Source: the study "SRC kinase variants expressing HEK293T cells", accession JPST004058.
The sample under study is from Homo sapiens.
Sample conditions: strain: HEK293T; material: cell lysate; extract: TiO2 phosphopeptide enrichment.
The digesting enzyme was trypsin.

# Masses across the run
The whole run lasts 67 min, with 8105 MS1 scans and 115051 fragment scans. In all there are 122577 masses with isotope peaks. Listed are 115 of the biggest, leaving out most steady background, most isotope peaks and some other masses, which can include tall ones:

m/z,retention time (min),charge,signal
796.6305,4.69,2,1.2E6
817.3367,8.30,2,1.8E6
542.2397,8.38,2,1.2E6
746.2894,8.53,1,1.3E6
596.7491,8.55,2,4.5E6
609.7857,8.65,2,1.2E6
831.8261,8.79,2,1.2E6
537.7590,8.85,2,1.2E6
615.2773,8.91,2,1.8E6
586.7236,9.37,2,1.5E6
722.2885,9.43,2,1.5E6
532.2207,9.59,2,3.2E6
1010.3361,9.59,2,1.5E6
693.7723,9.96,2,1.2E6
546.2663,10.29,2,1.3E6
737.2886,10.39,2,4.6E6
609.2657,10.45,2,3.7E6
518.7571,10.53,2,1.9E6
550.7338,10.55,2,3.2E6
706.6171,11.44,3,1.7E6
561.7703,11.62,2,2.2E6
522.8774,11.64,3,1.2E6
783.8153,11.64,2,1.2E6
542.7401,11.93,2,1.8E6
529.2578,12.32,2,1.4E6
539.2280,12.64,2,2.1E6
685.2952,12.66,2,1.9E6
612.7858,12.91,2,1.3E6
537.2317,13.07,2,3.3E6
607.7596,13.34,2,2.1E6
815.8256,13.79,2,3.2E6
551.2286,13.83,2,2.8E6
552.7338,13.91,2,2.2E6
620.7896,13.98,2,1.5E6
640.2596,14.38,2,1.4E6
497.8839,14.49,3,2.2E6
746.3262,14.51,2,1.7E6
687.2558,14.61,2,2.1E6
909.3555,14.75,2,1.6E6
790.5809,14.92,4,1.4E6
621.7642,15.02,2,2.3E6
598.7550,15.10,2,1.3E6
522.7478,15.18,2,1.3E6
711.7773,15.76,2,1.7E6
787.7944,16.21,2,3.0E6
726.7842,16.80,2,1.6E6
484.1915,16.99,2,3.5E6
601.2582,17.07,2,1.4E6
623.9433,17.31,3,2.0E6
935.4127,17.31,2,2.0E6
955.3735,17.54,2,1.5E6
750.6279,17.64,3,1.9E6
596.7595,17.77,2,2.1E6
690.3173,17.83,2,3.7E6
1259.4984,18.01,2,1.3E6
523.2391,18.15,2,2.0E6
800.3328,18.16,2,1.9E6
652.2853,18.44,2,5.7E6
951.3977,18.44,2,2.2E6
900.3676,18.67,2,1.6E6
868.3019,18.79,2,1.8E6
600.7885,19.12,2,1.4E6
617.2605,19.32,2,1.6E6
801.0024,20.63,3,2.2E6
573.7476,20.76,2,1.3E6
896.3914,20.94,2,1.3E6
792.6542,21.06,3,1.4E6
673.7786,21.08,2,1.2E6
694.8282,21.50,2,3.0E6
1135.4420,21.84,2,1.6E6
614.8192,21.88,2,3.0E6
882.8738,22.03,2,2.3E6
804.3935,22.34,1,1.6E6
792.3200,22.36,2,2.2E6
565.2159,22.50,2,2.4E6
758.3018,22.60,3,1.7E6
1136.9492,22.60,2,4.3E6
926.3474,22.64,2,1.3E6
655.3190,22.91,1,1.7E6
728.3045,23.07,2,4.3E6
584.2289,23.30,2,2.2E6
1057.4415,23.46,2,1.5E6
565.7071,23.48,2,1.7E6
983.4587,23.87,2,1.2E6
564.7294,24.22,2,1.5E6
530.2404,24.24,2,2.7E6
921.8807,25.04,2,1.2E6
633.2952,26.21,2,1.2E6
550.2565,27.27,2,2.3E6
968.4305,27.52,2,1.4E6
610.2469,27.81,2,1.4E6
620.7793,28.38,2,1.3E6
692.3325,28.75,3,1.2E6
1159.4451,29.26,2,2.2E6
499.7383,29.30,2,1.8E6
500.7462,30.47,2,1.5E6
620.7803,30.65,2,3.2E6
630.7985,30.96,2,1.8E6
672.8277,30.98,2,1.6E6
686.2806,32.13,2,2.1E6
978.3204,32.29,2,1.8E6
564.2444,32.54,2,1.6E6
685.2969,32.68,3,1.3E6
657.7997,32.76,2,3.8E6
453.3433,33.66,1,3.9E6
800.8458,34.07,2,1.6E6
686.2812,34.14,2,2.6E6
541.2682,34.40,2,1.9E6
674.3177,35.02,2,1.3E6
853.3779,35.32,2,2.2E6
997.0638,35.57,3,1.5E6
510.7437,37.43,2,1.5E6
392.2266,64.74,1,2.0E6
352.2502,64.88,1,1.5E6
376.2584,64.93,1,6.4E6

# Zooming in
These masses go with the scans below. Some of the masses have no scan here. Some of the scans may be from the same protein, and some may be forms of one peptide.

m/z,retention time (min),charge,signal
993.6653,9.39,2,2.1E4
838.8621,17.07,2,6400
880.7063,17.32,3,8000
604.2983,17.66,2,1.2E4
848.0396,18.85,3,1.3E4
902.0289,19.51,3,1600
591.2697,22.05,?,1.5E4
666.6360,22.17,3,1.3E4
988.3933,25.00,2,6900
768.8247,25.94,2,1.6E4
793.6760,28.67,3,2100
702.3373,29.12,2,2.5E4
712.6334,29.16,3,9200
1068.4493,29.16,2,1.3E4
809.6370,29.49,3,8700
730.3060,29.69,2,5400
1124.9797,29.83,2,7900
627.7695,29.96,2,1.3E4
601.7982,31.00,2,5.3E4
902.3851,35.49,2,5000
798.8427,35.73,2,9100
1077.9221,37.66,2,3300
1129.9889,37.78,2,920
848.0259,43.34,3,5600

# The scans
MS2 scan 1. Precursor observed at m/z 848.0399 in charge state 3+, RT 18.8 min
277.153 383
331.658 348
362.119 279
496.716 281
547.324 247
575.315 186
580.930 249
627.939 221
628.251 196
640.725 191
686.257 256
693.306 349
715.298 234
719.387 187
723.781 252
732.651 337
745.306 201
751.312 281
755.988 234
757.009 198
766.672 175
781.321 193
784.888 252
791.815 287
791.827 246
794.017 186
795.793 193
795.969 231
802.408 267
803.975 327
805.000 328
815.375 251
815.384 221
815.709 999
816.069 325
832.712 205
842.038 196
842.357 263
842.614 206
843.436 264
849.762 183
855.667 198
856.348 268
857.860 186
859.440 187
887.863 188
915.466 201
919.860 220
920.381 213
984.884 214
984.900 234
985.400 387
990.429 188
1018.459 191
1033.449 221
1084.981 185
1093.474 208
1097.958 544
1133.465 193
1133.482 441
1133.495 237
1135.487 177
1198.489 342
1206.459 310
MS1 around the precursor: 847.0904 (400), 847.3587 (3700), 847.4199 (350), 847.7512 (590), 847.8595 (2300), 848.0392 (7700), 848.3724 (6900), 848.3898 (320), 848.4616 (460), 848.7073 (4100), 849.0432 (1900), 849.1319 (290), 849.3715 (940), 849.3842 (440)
Candidate sequences:
#1 YLANIEQQHGNSGRNS[Phospho]ESESNK (50%)
#2 YLANIEQQHGNS[Phospho]GRNSESESNK (20%)
#3 YLANIEQQHGNSGRNSES[Phospho]ESNK (15%)
#4 YLANIEQQHGNSGRNSESES[Phospho]NK (5%)
Too few site-determining ions to place the modification firmly.
Marked peaks under the best match:
- b19(2+), 1097.96
- y20(2+), 1133.48
- b2, 277.15
- y6, 693.31
- b21(2+), 1198.49
- y14(2+), 791.82
- prec-NH3(3+), 842.36
- y12-NH3(2+), 686.26
- b14(2+), 784.89
- prec-H3PO4(3+), 815.38
- a5, 547.32
- y20(3+), 755.99
- b7-NH3, 815.38
- b18(2+), 1033.45
- y16(2+), 919.86
- prec-H2O(3+), 842.04
- b5, 575.32

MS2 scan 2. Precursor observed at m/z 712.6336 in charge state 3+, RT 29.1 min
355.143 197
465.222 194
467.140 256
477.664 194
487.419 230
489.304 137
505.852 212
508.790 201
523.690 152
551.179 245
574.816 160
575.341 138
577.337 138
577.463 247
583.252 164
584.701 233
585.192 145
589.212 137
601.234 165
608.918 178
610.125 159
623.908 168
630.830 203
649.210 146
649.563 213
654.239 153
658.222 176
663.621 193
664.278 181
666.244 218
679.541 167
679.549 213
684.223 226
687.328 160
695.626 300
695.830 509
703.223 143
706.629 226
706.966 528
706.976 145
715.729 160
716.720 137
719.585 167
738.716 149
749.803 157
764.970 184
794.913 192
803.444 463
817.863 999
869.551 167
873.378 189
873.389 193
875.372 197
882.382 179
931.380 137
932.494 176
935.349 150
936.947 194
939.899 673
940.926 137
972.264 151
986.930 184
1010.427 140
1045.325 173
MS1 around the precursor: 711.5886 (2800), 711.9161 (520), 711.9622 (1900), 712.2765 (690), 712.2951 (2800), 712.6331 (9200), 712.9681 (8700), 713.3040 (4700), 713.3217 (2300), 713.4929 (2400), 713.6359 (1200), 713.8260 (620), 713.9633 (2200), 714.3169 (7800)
Candidate sequences:
#1 EQDEDEY[Phospho]KSEDLSVLEK (90%)
Marked peaks:
- y13(2+), 817.86
- y15(2+), 939.90
- prec-NH3(3+), 706.97
- y11(2+), 695.83
- y7, 803.44
- prec-H2O(3+), 706.63
- y14-H2O(2+), 873.38
- y14(2+), 882.38
- b10-H2O(2+), 658.22
- y8, 932.49
- b11-H2O(2+), 715.73
- y5, 575.34
- y15-NH3(2+), 931.38

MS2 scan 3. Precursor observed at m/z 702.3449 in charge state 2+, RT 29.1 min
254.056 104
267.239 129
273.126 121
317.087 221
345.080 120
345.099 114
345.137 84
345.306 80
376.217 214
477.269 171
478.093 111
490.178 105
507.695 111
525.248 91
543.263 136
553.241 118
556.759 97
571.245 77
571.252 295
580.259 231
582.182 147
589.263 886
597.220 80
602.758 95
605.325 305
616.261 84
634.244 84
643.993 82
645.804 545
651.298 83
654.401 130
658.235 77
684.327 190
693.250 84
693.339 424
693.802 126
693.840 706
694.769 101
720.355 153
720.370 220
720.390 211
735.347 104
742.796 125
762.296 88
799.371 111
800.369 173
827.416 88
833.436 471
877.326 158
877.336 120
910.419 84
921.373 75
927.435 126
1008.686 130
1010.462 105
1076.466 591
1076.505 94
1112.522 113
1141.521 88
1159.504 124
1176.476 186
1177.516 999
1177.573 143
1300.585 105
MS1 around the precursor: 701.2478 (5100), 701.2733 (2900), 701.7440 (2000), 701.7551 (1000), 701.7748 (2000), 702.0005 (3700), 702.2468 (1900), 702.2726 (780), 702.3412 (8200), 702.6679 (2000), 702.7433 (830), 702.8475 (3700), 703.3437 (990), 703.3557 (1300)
Candidate sequences:
#1 LITY[Phospho]LDQTTQK (99%)
Marked peaks:
- y9, 1177.52
- y9(2+), 589.26
- prec-NH3(2+), 693.84
- y8, 1076.47
- y10(2+), 645.80
- y7, 833.44
- prec-H2O(2+), 693.34
- y5, 605.33
- b4, 571.25
- y9-H2O(2+), 580.26
- y3, 376.22
- b5, 684.33
- y4, 477.27
- y6, 720.36
- b7, 927.44
- y9-H2O, 1159.50
- b4-H2O, 553.24
- b6, 799.37
- b8-H2O, 1010.46

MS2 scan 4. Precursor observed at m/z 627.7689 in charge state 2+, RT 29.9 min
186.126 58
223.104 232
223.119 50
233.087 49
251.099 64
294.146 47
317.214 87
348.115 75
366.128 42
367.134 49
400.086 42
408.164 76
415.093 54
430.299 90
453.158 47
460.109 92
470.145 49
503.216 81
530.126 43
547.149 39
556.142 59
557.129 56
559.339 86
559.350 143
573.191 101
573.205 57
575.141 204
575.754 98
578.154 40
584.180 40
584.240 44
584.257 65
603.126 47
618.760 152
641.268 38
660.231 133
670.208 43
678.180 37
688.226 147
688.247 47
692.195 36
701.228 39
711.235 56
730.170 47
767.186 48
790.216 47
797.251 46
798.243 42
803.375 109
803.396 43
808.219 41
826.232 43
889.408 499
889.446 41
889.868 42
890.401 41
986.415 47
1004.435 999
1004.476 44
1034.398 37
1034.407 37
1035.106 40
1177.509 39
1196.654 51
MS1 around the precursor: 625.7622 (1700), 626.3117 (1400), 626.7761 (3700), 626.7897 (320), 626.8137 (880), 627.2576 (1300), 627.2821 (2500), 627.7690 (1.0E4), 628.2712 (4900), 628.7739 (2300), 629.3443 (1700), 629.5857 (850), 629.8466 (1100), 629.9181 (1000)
Candidate sequences:
#1 SYDSY[Phospho]EILGK (99%)
Marked peaks:
- y8, 1004.44
- y7, 889.41
- a2, 223.10
- internal DSY[Phospho]E, 575.14
- prec-H2O(2+), 618.76
- y5, 559.35
- internal SY[Phospho]EI, 573.19
- internal SY[Phospho]E, 460.11
- y4, 430.30
- y3, 317.21
- b3-H2O, 348.12
- y9(2+), 584.26
- b2, 251.10
- b4, 453.16
- y8-H2O, 986.42
- b3, 366.13
- b5-H2O, 678.18

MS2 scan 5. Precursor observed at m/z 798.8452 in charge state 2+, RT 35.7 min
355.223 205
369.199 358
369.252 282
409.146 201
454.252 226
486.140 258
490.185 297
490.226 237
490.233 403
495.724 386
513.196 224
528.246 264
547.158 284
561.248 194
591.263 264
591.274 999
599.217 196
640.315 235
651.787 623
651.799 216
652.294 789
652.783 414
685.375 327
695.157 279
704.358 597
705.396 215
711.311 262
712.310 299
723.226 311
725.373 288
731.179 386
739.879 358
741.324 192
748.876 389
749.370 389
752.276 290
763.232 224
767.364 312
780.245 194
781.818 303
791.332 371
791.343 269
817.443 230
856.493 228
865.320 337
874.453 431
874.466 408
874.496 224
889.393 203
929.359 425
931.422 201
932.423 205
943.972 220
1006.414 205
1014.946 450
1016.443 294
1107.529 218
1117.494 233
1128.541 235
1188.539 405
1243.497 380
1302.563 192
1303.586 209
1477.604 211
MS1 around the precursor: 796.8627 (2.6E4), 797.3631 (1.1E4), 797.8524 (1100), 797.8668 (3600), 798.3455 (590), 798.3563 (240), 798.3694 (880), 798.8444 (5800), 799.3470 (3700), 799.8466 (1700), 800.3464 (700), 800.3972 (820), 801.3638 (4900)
Candidate sequences:
#1 MYNAY[Phospho]GLITAEDR (99%)
Marked peaks:
- y5, 591.27
- y11(2+) M+1, 652.29
- y11(2+), 651.79
- y6, 704.36
- y8, 874.47
- y10, 1188.54
- b5, 723.23
- internal NAY[Phospho]G, 486.14
- y4, 490.23
- y9, 1117.49
- y7, 817.44
- b8, 1006.41
- b6, 780.25
- y11, 1302.56

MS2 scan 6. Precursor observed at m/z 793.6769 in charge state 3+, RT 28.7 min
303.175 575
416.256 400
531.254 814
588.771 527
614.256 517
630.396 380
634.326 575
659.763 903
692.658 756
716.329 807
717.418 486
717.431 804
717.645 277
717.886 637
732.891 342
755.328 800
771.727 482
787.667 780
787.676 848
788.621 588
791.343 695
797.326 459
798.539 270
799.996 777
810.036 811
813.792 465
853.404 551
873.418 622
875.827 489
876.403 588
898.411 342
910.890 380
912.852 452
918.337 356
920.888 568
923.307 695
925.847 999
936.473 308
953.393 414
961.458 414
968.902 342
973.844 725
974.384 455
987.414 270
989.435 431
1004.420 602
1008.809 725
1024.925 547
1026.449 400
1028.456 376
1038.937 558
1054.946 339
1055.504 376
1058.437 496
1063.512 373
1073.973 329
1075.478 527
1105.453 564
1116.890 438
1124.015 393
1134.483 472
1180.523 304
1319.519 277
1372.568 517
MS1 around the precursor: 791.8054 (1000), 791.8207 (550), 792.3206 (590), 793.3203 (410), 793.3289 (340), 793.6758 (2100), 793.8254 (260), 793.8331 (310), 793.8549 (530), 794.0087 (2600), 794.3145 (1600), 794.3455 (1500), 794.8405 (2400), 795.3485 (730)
Candidate sequences:
#1 LGTTTHDTC[Carbamidomethyl]SEDTY[Phospho]STLLQR (75%)
#2 LGTTTHDTC[Carbamidomethyl]SEDT[Phospho]YSTLLQR (10%)
Too few site-determining ions to place the modification firmly.
Marked peaks under the best match:
- b16(2+), 925.85
- b12(2+), 659.76
- prec-H2O(3+), 787.68
- y8(2+), 531.25
- y6, 717.43
- y2, 303.18
- b18(2+), 1038.94
- y9(2+), 588.77
- y15(2+), 953.39
- y3, 416.26
- y5, 630.40
- b9, 987.41

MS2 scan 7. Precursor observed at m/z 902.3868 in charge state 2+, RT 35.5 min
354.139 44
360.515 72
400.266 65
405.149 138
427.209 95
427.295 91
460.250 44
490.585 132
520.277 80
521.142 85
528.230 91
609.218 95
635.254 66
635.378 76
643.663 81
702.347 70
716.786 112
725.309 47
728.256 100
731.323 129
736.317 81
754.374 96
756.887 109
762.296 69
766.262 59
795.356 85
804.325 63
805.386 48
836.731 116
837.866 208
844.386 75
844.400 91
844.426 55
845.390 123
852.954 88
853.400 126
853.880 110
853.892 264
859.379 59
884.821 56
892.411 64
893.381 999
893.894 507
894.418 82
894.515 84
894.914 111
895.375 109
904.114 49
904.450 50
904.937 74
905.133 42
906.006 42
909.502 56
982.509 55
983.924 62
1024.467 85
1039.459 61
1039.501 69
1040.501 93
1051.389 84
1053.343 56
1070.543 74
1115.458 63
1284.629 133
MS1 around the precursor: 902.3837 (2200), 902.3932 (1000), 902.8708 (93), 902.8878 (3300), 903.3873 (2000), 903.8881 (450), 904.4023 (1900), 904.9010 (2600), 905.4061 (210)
Candidate sequences:
#1 ESHS[Phospho]PFGLDSFNSTAK (90%)
Marked peaks:
- prec-H2O(2+), 893.38
- y15(2+), 837.87
- prec-H3PO4(2+), 853.40
- y7, 754.37
- b4, 521.14
- y5, 520.28
- y10, 1039.50
- b10-H3PO4, 1039.46
- b3, 354.14

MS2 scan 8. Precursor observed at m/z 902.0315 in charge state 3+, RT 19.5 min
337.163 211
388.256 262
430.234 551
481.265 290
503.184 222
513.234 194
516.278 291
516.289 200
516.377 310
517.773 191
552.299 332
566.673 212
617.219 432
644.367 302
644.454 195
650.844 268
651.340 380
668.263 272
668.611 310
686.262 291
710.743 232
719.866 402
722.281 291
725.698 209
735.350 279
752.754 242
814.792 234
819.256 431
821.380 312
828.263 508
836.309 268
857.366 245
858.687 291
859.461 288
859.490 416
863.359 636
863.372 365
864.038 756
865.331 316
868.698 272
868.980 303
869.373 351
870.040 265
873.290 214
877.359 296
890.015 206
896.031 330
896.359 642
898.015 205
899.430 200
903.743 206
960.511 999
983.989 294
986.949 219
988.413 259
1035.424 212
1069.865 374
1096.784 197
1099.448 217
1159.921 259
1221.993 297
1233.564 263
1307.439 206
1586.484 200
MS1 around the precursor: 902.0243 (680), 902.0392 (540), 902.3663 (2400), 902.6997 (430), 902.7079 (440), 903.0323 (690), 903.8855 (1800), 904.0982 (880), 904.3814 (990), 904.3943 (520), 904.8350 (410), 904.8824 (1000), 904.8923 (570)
Candidate sequences:
#1 MAEESSSSS[Phospho]SSSS[Phospho]PTAATSQQQQLK (10%)
#2 MAEESSSS[Phospho]SSSSS[Phospho]PTAATSQQQQLK (5%)
#3 MAEESSSSSS[Phospho]SSS[Phospho]PTAATSQQQQLK (5%)
#4 MAEESSSSSSSS[Phospho]S[Phospho]PTAATSQQQQLK (5%)
Too few site-determining ions to place the modification firmly.
Marked peaks under the best match:
- y8, 960.51
- prec-NH3(3+), 896.36
- y7(2+), 430.23
- b6-H2O, 617.22
- y12(2+) M+1, 651.34
- prec-H3PO4(3+), 869.37
- prec-H2O(3+), 896.03
- y15(2+), 821.38
- y5, 644.37
- y9(2+), 516.28
- y7, 859.46
- y12(2+), 650.84
- y3, 388.26
- y19(2+), 1035.42

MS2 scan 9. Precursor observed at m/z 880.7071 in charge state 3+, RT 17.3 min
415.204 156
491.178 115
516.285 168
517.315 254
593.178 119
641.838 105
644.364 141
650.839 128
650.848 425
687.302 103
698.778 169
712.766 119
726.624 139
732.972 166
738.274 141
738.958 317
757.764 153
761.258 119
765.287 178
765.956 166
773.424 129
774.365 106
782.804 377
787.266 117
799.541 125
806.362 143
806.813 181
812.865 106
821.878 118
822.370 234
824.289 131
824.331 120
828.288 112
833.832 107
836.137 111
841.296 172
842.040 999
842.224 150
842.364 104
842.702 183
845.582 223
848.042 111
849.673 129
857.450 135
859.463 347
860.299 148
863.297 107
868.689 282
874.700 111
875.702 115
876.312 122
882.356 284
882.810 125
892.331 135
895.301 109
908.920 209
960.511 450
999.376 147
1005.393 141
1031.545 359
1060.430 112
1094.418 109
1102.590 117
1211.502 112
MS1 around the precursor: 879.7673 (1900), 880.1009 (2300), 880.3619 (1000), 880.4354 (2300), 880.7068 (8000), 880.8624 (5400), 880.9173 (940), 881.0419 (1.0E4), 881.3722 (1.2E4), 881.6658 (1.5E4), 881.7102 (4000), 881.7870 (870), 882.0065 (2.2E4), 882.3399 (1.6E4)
Candidate sequences:
#1 M[Oxidation]AEESSSSSSSSS[Phospho]PTAATSQQQQLK (20%)
#2 M[Oxidation]AEESSSSSS[Phospho]SSSPTAATSQQQQLK (10%)
#3 M[Oxidation]AEESSSSSSSS[Phospho]SPTAATSQQQQLK (10%)
#4 M[Oxidation]AEES[Phospho]SSSSSSSSPTAATSQQQQLK (10%)
Too few site-determining ions to place the modification firmly.
Marked peaks under the best match:
- y8, 960.51
- y12(2+), 650.85
- y9, 1031.55
- y7, 859.46
- y9(2+), 516.29
- b10, 999.38
- b7, 738.27
- y5, 644.36
- y10, 1102.59
- y23(2+), 1211.50
- prec-H2O(3+), 874.70
- prec-H3PO4(3+), 848.04
- y15-NH3(2+), 812.87
- y12-H2O(2+), 641.84

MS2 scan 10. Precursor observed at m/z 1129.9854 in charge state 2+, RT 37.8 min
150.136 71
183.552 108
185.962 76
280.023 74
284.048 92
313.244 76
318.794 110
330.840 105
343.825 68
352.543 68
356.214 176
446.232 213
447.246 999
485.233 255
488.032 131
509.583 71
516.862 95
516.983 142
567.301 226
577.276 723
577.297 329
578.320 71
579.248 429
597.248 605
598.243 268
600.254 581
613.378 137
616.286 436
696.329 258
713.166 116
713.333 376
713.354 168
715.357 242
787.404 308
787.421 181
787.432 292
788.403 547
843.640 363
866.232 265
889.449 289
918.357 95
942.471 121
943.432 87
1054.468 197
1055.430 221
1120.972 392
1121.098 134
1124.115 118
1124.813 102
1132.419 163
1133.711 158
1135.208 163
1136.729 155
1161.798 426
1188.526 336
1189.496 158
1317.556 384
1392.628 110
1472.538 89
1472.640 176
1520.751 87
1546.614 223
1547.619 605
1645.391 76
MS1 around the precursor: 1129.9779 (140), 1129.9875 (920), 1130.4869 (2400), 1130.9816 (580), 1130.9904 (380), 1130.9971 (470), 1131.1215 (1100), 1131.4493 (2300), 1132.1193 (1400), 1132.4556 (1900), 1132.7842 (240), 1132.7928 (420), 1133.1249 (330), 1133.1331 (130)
Candidate sequences:
#1 GANLEEVNDEGY[Phospho]TPLMEAAR (85%)
Marked peaks:
- y5, 577.28
- b6-NH3, 597.25
- prec-H2O(2+), 1120.97
- y11, 1317.56
- y10, 1188.53
- b7-NH3, 696.33
- b5, 485.23
- y13, 1546.61
- y4, 446.23
- y7, 787.42
- b7, 713.35
- b13, 1472.54

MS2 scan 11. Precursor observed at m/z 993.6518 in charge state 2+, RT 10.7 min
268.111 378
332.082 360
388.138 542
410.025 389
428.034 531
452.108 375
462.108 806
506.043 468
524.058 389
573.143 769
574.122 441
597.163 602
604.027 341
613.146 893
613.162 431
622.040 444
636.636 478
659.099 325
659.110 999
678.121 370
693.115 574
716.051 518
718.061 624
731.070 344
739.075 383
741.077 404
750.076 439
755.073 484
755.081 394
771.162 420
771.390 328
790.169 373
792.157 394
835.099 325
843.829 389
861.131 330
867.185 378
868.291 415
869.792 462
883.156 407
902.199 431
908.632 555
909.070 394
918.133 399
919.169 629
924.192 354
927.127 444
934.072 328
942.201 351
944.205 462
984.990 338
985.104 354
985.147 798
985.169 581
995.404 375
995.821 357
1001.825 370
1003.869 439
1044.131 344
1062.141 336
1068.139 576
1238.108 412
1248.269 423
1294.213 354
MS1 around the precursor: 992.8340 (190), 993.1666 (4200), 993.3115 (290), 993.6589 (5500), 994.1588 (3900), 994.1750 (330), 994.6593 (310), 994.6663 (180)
Candidate sequences: no peptide assigned

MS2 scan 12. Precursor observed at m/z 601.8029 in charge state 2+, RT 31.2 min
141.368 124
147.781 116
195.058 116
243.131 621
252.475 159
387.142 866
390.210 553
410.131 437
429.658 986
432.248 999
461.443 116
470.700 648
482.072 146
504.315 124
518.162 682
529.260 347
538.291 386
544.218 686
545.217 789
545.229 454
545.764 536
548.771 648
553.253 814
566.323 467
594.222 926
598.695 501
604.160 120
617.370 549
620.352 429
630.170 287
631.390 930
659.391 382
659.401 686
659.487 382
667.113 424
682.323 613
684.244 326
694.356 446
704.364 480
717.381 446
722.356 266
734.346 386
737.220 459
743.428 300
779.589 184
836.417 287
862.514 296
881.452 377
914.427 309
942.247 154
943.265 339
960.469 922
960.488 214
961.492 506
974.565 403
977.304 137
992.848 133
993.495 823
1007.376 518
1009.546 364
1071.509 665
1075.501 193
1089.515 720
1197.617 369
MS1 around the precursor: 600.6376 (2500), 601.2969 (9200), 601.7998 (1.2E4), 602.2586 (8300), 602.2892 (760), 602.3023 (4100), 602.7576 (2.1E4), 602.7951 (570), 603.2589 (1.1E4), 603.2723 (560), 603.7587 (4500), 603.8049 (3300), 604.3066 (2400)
Candidate sequences:
#1 IEFLRPGY[Phospho]K (90%)
Marked peaks:
- a5, 631.39
- y7, 960.47
- y8, 1089.52
- y4, 544.22
- y8-H2O, 1071.51
- b2, 243.13
- b3, 390.21
- b5, 659.39

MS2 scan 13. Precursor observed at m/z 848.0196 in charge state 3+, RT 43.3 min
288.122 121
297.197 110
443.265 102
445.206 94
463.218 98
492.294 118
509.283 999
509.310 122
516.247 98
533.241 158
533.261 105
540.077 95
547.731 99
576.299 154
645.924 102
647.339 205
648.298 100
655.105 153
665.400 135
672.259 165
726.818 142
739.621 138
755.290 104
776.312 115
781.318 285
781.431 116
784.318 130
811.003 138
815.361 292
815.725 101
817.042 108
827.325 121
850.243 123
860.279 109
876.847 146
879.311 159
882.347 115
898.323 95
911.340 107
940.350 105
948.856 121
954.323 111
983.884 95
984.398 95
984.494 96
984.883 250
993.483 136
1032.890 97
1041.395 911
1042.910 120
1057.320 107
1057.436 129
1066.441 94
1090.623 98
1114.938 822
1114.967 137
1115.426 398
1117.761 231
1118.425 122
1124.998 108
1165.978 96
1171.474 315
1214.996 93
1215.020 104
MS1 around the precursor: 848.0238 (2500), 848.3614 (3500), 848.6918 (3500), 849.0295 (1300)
Candidate sequences:
#1 LSIFDANESGFES[Phospho]Y[Phospho]EALPQHK (65%)
#2 LSIFDANES[Phospho]GFESY[Phospho]EALPQHK (20%)
Too few site-determining ions to place the modification firmly.
Marked peaks under the best match:
- y4, 509.28
- y17(2+), 1041.40
- y18(2+), 1114.94
- y19(2+), 1171.47
- prec-H3PO4(3+), 815.36
- y19(3+), 781.32
- b6, 647.34
- y10-H2O(2+), 672.26
- y8(2+), 533.24
- b5, 576.30
- y14-H2O(2+), 882.35
- b4-H2O, 443.27
- internal SIFD, 463.22
- y17-NH3(2+), 1032.89
- internal ES[Phospho]Y[Phospho], 540.08
- y16(2+), 983.88
- y20(2+), 1215.00

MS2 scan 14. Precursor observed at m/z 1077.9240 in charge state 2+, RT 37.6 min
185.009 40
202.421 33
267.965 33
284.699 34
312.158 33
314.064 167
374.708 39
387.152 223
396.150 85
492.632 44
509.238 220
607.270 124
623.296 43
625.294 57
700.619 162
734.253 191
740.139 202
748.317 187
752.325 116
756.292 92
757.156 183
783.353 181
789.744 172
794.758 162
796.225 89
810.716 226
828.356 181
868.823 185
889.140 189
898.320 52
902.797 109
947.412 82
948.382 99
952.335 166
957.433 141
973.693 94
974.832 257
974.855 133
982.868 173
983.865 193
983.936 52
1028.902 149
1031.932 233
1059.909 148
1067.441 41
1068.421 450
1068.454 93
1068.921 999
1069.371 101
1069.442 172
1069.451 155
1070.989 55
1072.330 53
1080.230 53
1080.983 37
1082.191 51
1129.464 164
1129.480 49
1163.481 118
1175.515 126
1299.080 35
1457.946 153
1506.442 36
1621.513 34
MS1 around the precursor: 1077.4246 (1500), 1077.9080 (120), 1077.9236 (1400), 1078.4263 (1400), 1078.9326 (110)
Candidate sequences:
#1 EEHLY[Phospho]C[Carbamidomethyl]IWC[Carbamidomethyl]GTAYEDK isolated at M+1 (60%)
Marked peaks:
- prec-NH3(2+), 1068.92
- prec-H2O(2+), 1068.42
- b4, 509.24
- b5-H2O, 734.25
- y7, 783.35
- y9, 1129.46
- y5-H2O, 607.27
- y14(2+), 948.38
- b3, 396.15

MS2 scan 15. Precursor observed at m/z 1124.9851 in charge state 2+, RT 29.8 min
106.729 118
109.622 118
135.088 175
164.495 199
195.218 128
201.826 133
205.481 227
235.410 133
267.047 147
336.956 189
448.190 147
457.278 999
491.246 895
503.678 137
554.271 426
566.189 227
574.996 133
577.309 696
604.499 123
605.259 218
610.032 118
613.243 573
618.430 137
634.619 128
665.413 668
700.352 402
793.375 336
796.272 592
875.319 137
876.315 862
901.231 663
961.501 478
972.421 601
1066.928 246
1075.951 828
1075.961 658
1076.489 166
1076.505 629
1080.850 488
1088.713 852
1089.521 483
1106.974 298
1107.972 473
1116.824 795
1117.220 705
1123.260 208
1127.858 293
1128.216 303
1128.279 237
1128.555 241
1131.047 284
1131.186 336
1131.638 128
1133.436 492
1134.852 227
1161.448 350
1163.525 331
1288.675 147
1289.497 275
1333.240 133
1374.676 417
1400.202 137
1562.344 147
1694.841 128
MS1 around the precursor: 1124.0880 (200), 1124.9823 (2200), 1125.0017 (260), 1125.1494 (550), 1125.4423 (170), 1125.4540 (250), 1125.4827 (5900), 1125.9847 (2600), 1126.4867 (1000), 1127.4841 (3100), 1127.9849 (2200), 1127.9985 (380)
Candidate sequences:
#1 Y[Phospho]GQHPPDAVDEPQMLTNEK (60%)
Marked peaks:
- y4, 491.25
- y9, 1089.52
- y12, 1374.68
- b11, 1289.50
- b4, 566.19
- b7, 875.32

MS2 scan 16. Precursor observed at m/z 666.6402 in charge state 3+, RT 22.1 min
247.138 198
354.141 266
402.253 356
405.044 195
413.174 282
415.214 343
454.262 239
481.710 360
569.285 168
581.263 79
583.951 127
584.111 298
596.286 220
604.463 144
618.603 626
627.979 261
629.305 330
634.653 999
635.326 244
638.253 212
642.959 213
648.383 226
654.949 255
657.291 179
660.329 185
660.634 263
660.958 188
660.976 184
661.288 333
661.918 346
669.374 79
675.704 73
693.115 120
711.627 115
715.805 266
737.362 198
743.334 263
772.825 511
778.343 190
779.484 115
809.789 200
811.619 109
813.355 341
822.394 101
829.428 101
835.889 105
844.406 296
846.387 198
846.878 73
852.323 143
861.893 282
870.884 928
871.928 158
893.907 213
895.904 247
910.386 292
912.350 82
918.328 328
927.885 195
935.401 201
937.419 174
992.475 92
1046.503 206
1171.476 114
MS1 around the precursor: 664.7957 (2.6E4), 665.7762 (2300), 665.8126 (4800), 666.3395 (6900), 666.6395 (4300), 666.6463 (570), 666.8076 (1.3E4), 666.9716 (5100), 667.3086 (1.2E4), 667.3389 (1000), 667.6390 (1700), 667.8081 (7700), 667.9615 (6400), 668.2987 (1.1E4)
Candidate sequences:
#1 KEPVDEDLY[Phospho]PEHYRK (90%)
Marked peaks:
- y13(2+), 870.88
- y11(2+), 772.83
- y6(2+), 415.21
- b7, 813.36
- prec-NH3(3+) M+1, 661.29
- y13-H2O(2+), 861.89
- prec-H2O(3+), 660.63
- b4, 454.26
- y14(2+), 935.40
- prec-NH3(3+), 660.96
- b5, 569.29
- y6, 829.43

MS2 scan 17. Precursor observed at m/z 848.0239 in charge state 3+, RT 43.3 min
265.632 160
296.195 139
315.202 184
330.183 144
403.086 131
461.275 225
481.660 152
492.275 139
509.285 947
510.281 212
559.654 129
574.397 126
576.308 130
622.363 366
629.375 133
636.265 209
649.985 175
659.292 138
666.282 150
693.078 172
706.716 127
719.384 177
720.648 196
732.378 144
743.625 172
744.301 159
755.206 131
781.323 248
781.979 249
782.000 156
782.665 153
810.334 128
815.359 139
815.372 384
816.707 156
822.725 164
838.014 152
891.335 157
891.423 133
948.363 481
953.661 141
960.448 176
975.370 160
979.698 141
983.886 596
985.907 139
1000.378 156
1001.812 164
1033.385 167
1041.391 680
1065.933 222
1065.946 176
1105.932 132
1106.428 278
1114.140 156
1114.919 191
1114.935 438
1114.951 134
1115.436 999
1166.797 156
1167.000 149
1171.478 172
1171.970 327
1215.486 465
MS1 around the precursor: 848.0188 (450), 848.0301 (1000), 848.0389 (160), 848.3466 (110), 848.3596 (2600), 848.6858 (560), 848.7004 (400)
Candidate sequences:
#1 LSIFDANESGFES[Phospho]Y[Phospho]EALPQHK (65%)
#2 LSIFDANES[Phospho]GFES[Phospho]YEALPQHK (15%)
#3 LSIFDANES[Phospho]GFESY[Phospho]EALPQHK (10%)
Too few site-determining ions to place the modification firmly.
Marked peaks under the best match:
- y18(2+) M+1, 1115.44
- y4, 509.29
- y17(2+), 1041.39
- y16(2+), 983.89
- y15(2+), 948.36
- y18(2+), 1114.94
- y5, 622.36
- y19(2+) M+1, 1171.97
- y18-NH3(2+), 1106.43
- y19(3+), 781.32
- b4, 461.28
- b9-NH3, 960.45
- y18-H3PO4(2+), 1065.95
- y19(2+), 1171.48
- y18(3+), 743.63
- y16-NH3(2+), 975.37
- y14(2+), 891.34
- b3-H2O, 296.20
- prec-H3PO4(3+), 815.36
- y18-H2O(2+), 1105.93
- b5, 576.31
- y20(3+), 810.33

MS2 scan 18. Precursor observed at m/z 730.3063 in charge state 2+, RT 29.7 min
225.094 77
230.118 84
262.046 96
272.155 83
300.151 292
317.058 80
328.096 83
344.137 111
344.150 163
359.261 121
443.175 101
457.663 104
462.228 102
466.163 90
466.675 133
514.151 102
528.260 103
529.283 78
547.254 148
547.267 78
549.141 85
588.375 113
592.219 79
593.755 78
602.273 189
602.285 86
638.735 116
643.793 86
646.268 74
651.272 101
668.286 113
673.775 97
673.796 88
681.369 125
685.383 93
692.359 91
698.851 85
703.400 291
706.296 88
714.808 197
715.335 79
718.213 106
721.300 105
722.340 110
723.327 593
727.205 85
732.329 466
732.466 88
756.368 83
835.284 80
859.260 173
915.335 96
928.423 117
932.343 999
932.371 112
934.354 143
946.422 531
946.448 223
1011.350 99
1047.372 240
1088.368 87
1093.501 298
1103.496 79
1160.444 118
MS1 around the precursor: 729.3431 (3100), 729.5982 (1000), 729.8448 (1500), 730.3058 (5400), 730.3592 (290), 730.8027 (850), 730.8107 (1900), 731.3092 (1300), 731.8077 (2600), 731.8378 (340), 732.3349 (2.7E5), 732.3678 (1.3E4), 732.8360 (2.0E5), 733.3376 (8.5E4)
Candidate sequences:
#1 ALDLDPENDSY[Phospho]K (85%)
Marked peaks:
- y7, 932.34
- b3, 300.15
- y8, 1047.37
- y7(2+), 466.68
- y9, 1160.44
- prec-H2O(2+), 721.30
- y7-H2O(2+), 457.66
- b5, 528.26
- y6, 835.28

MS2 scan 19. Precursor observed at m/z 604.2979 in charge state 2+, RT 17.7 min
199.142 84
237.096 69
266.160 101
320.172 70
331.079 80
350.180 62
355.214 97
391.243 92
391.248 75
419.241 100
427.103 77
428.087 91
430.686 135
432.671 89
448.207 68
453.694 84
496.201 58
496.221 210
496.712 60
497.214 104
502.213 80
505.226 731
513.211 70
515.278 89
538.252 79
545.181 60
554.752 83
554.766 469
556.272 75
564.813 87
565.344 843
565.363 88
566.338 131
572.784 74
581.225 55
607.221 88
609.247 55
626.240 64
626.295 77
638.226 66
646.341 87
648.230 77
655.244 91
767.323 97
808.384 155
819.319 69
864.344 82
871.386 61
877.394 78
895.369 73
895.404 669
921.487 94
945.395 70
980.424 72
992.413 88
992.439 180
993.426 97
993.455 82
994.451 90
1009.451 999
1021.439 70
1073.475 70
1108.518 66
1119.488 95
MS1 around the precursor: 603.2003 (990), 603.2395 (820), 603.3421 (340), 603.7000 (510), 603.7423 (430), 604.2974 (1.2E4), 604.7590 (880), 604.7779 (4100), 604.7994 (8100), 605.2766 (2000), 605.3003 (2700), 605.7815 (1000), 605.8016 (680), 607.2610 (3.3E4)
Candidate sequences:
#1 VVNSY[Phospho]PLAHK (99%)
Marked peaks:
- y8, 1009.45
- y5, 565.34
- y8(2+), 505.23
- y7, 895.40
- y9(2+), 554.77
- y8-H2O(2+), 496.22
- y6, 808.38
- y2-H2O, 266.16
- internal PLAH, 419.24
- y3, 355.21
- y8-NH3, 992.41
- b2, 199.14
- y7-H2O, 877.39
- y7(2+), 448.21
- y9, 1108.52
- y8-NH3(2+), 496.71

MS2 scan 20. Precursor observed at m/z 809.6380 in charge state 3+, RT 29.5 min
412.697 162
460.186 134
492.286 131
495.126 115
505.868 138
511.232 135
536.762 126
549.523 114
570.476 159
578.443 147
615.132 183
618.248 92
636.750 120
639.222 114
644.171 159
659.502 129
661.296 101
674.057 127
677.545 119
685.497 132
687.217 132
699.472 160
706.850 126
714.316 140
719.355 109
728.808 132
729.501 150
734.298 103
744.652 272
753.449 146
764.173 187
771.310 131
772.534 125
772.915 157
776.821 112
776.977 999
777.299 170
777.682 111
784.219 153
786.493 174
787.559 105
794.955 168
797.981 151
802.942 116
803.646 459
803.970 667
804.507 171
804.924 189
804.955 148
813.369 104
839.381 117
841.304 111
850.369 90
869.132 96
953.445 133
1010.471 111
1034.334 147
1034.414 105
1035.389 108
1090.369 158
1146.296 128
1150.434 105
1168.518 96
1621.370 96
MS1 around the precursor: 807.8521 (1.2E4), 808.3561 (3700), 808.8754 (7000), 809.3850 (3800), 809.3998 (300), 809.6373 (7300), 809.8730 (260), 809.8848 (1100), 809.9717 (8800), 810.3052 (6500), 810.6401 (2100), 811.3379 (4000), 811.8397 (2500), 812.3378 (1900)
Candidate sequences:
#1 EDDRSQHS[Phospho]S[Phospho]GNGNDFEMITK (35%)
#2 EDDRS[Phospho]QHS[Phospho]SGNGNDFEMITK (35%)
#3 EDDRS[Phospho]QHSS[Phospho]GNGNDFEMITK (20%)
Too few site-determining ions to place the modification firmly.
Marked peaks under the best match:
- prec-H3PO4(3+), 776.98
- prec-NH3(3+), 803.97
- prec-H2O(3+), 803.65
- b18(2+), 1090.37
- b11(2+), 687.22
- y4, 492.29
- y17(2+), 1034.41
- y10, 1168.52

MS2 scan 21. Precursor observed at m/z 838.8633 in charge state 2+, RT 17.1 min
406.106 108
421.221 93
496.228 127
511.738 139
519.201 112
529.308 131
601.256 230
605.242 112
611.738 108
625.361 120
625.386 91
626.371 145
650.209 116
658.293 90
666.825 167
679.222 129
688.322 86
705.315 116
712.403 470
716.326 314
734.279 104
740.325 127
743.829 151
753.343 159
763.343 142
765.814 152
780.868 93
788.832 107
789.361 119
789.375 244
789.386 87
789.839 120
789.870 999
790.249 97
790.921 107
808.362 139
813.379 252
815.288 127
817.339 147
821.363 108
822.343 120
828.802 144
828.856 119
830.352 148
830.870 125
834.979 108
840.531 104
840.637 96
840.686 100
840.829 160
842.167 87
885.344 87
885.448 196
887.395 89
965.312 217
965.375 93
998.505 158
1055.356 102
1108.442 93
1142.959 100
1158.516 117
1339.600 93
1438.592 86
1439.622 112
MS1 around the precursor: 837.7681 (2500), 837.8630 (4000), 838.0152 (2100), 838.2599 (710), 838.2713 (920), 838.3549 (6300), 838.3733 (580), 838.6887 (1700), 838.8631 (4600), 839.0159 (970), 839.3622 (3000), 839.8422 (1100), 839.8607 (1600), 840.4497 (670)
Candidate sequences:
#1 THS[Phospho]LC[Carbamidomethyl]NGDSPGPVQK (75%)
#2 T[Phospho]HSLC[Carbamidomethyl]NGDSPGPVQK (20%)
Too few site-determining ions to place the modification firmly.
Marked peaks under the best match:
- prec-H3PO4(2+), 789.87
- y7, 712.40
- b8, 965.31
- y10, 998.51
- b14(2+), 765.81
- prec-NH3(2+), 830.35
- b5, 679.22
- y6, 625.36
- y11, 1158.52
- b4, 519.20
- b3, 406.11
- b4-H3PO4, 421.22
- b11-H3PO4, 1108.44
- y13, 1438.59

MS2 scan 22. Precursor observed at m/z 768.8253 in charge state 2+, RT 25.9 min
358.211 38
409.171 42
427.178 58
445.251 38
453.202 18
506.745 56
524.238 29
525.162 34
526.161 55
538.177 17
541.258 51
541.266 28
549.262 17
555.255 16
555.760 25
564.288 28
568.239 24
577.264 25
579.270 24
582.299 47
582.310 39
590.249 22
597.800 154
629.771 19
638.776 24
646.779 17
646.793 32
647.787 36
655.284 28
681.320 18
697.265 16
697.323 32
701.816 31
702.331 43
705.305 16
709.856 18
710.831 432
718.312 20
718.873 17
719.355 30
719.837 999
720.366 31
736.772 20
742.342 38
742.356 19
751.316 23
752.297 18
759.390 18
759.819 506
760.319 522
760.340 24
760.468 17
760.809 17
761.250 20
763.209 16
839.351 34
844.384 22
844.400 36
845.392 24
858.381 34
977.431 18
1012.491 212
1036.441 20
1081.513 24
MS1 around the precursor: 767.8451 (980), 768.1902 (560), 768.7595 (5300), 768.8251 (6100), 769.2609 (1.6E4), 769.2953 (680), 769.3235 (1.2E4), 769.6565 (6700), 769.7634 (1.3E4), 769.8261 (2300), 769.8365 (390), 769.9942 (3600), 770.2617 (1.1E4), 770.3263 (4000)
Candidate sequences:
#1 EDLS[Phospho]PAFDHSPNK (99%)
Marked peaks:
- prec-H3PO4(2+), 719.84
- prec-NH3(2+), 760.32
- prec-H2O(2+), 759.82
- y9, 1012.49
- y11-H3PO4(2+), 597.80
- y9(2+), 506.75
- y10-H3PO4(2+), 541.26
- y5, 582.30
- y3, 358.21
- b7-H3PO4, 742.34
- y7, 844.40
- b4, 525.16
- y11(2+), 646.79
- b5-H3PO4, 524.24
- internal PAFDHS, 655.28
- y5-H2O, 564.29
- y10-H3PO4, 1081.51
- y10(2+), 590.25
- b12-H3PO4(2+), 646.78

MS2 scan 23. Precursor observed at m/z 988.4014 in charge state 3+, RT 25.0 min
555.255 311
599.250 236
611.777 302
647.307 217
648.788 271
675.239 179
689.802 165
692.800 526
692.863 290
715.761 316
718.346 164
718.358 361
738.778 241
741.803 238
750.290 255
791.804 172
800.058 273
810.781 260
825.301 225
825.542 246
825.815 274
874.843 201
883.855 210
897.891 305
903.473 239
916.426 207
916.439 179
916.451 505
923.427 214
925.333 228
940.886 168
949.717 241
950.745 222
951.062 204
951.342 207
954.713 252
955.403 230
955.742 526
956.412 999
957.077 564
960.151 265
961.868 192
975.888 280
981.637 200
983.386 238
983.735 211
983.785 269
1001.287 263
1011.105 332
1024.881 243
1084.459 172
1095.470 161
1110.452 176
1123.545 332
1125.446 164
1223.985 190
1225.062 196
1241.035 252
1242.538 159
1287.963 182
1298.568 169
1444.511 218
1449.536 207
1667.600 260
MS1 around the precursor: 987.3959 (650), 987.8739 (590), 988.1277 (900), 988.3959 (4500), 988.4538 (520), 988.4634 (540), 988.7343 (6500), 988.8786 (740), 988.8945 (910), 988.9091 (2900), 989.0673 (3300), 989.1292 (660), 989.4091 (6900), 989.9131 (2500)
Candidate sequences:
#1 AETEEAAHS[Phospho]VSQEMSVNS[Phospho]PTAQESQR (25%)
#2 AET[Phospho]EEAAHSVSQEMSVNS[Phospho]PTAQESQR (15%)
#3 AETEEAAHS[Phospho]VSQEMS[Phospho]VNSPTAQESQR (15%)
#4 AETEEAAHSVS[Phospho]QEMSVNS[Phospho]PTAQESQR (10%)
Too few site-determining ions to place the modification firmly.
Marked peaks under the best match:
- prec-H3PO4(3+), 955.74
- y8, 916.45
- b12-H3PO4(2+), 611.78
- b15-NH3(2+), 825.82
- y11(2+), 648.79
- b15, 1667.60
- b14-H3PO4(2+), 741.80
- y10(2+), 599.25
- b15-H2O(2+), 825.30
- y5, 647.31
- b16(2+), 883.86
- b13, 1449.54
- b16-H2O(2+), 874.84
- b17(2+), 940.89
- y6, 718.35

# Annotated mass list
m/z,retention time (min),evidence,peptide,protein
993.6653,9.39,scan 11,unassigned,-
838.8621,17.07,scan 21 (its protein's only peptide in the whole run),THS[Phospho]LC[Carbamidomethyl]NGDSPGPVQK (site uncertain),KAZN (rests on one peptide)
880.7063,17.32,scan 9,M[Oxidation]AEESSSSSSSSS[Phospho]PTAATSQQQQLK (only a guess),"CUL4B, if the peptide is right"
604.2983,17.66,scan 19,VVNSY[Phospho]PLAHK,DDX20
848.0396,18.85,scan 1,YLANIEQQHGNSGRNS[Phospho]ESESNK (site uncertain),NUP50
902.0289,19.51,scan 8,MAEESSSSS[Phospho]SSSS[Phospho]PTAATSQQQQLK (only a guess),"CUL4B, if the peptide is right"
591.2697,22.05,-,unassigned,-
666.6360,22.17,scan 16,KEPVDEDLY[Phospho]PEHYRK,DNMT1
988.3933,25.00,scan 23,AETEEAAHS[Phospho]VSQEMSVNS[Phospho]PTAQESQR (only a guess),"ZBTB40, if the peptide is right"
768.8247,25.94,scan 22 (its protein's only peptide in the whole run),EDLS[Phospho]PAFDHSPNK,PTPN2 (rests on one peptide)
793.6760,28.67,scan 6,LGTTTHDTC[Carbamidomethyl]SEDTY[Phospho]STLLQR (site uncertain),FAM193A
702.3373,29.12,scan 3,LITY[Phospho]LDQTTQK,CUL4B
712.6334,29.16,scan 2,EQDEDEY[Phospho]KSEDLSVLEK,GPATCH11
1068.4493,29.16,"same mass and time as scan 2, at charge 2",EQDEDEY[Phospho]KSEDLSVLEK,GPATCH11
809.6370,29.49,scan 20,EDDRSQHS[Phospho]S[Phospho]GNGNDFEMITK (site uncertain),SEC62
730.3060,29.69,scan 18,ALDLDPENDSY[Phospho]K,SGTB
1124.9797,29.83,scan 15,Y[Phospho]GQHPPDAVDEPQMLTNEK (uncertain),"DNMT1, if the peptide is right"
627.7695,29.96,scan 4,SYDSY[Phospho]EILGK,UTP20
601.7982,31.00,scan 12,IEFLRPGY[Phospho]K,UTP20
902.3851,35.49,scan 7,ESHS[Phospho]PFGLDSFNSTAK,KDM3B
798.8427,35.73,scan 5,MYNAY[Phospho]GLITAEDR,KDM3B
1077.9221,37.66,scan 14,EEHLY[Phospho]C[Carbamidomethyl]IWC[Carbamidomethyl]GTAYEDK isolated at M+1 (uncertain),"GPATCH11, if the peptide is right"
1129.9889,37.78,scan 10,GANLEEVNDEGY[Phospho]TPLMEAAR,ANKHD1
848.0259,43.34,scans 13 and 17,LSIFDANESGFES[Phospho]Y[Phospho]EALPQHK (site uncertain),DNMT1

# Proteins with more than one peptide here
- Scans 4 and 12: 2 peptides of Small subunit processome component 20 homolog (UTP20, O75691). These scans cover residues 1961-1970 and 2761-2769 of its 2785 residues.
- Scans 5 and 7: 2 peptides of Lysine-specific demethylase 3B (KDM3B, Q7LBC6). These scans cover residues 1250-1265 and 1540-1552 of its 1761 residues.
- Scans 13, 16 and 17: 2 peptides of DNA (cytosine-5)-methyltransferase 1 (DNMT1, P26358). These scans cover residues 386-406 and 961-975 of its 1616 residues. Scan 15 may belong here too.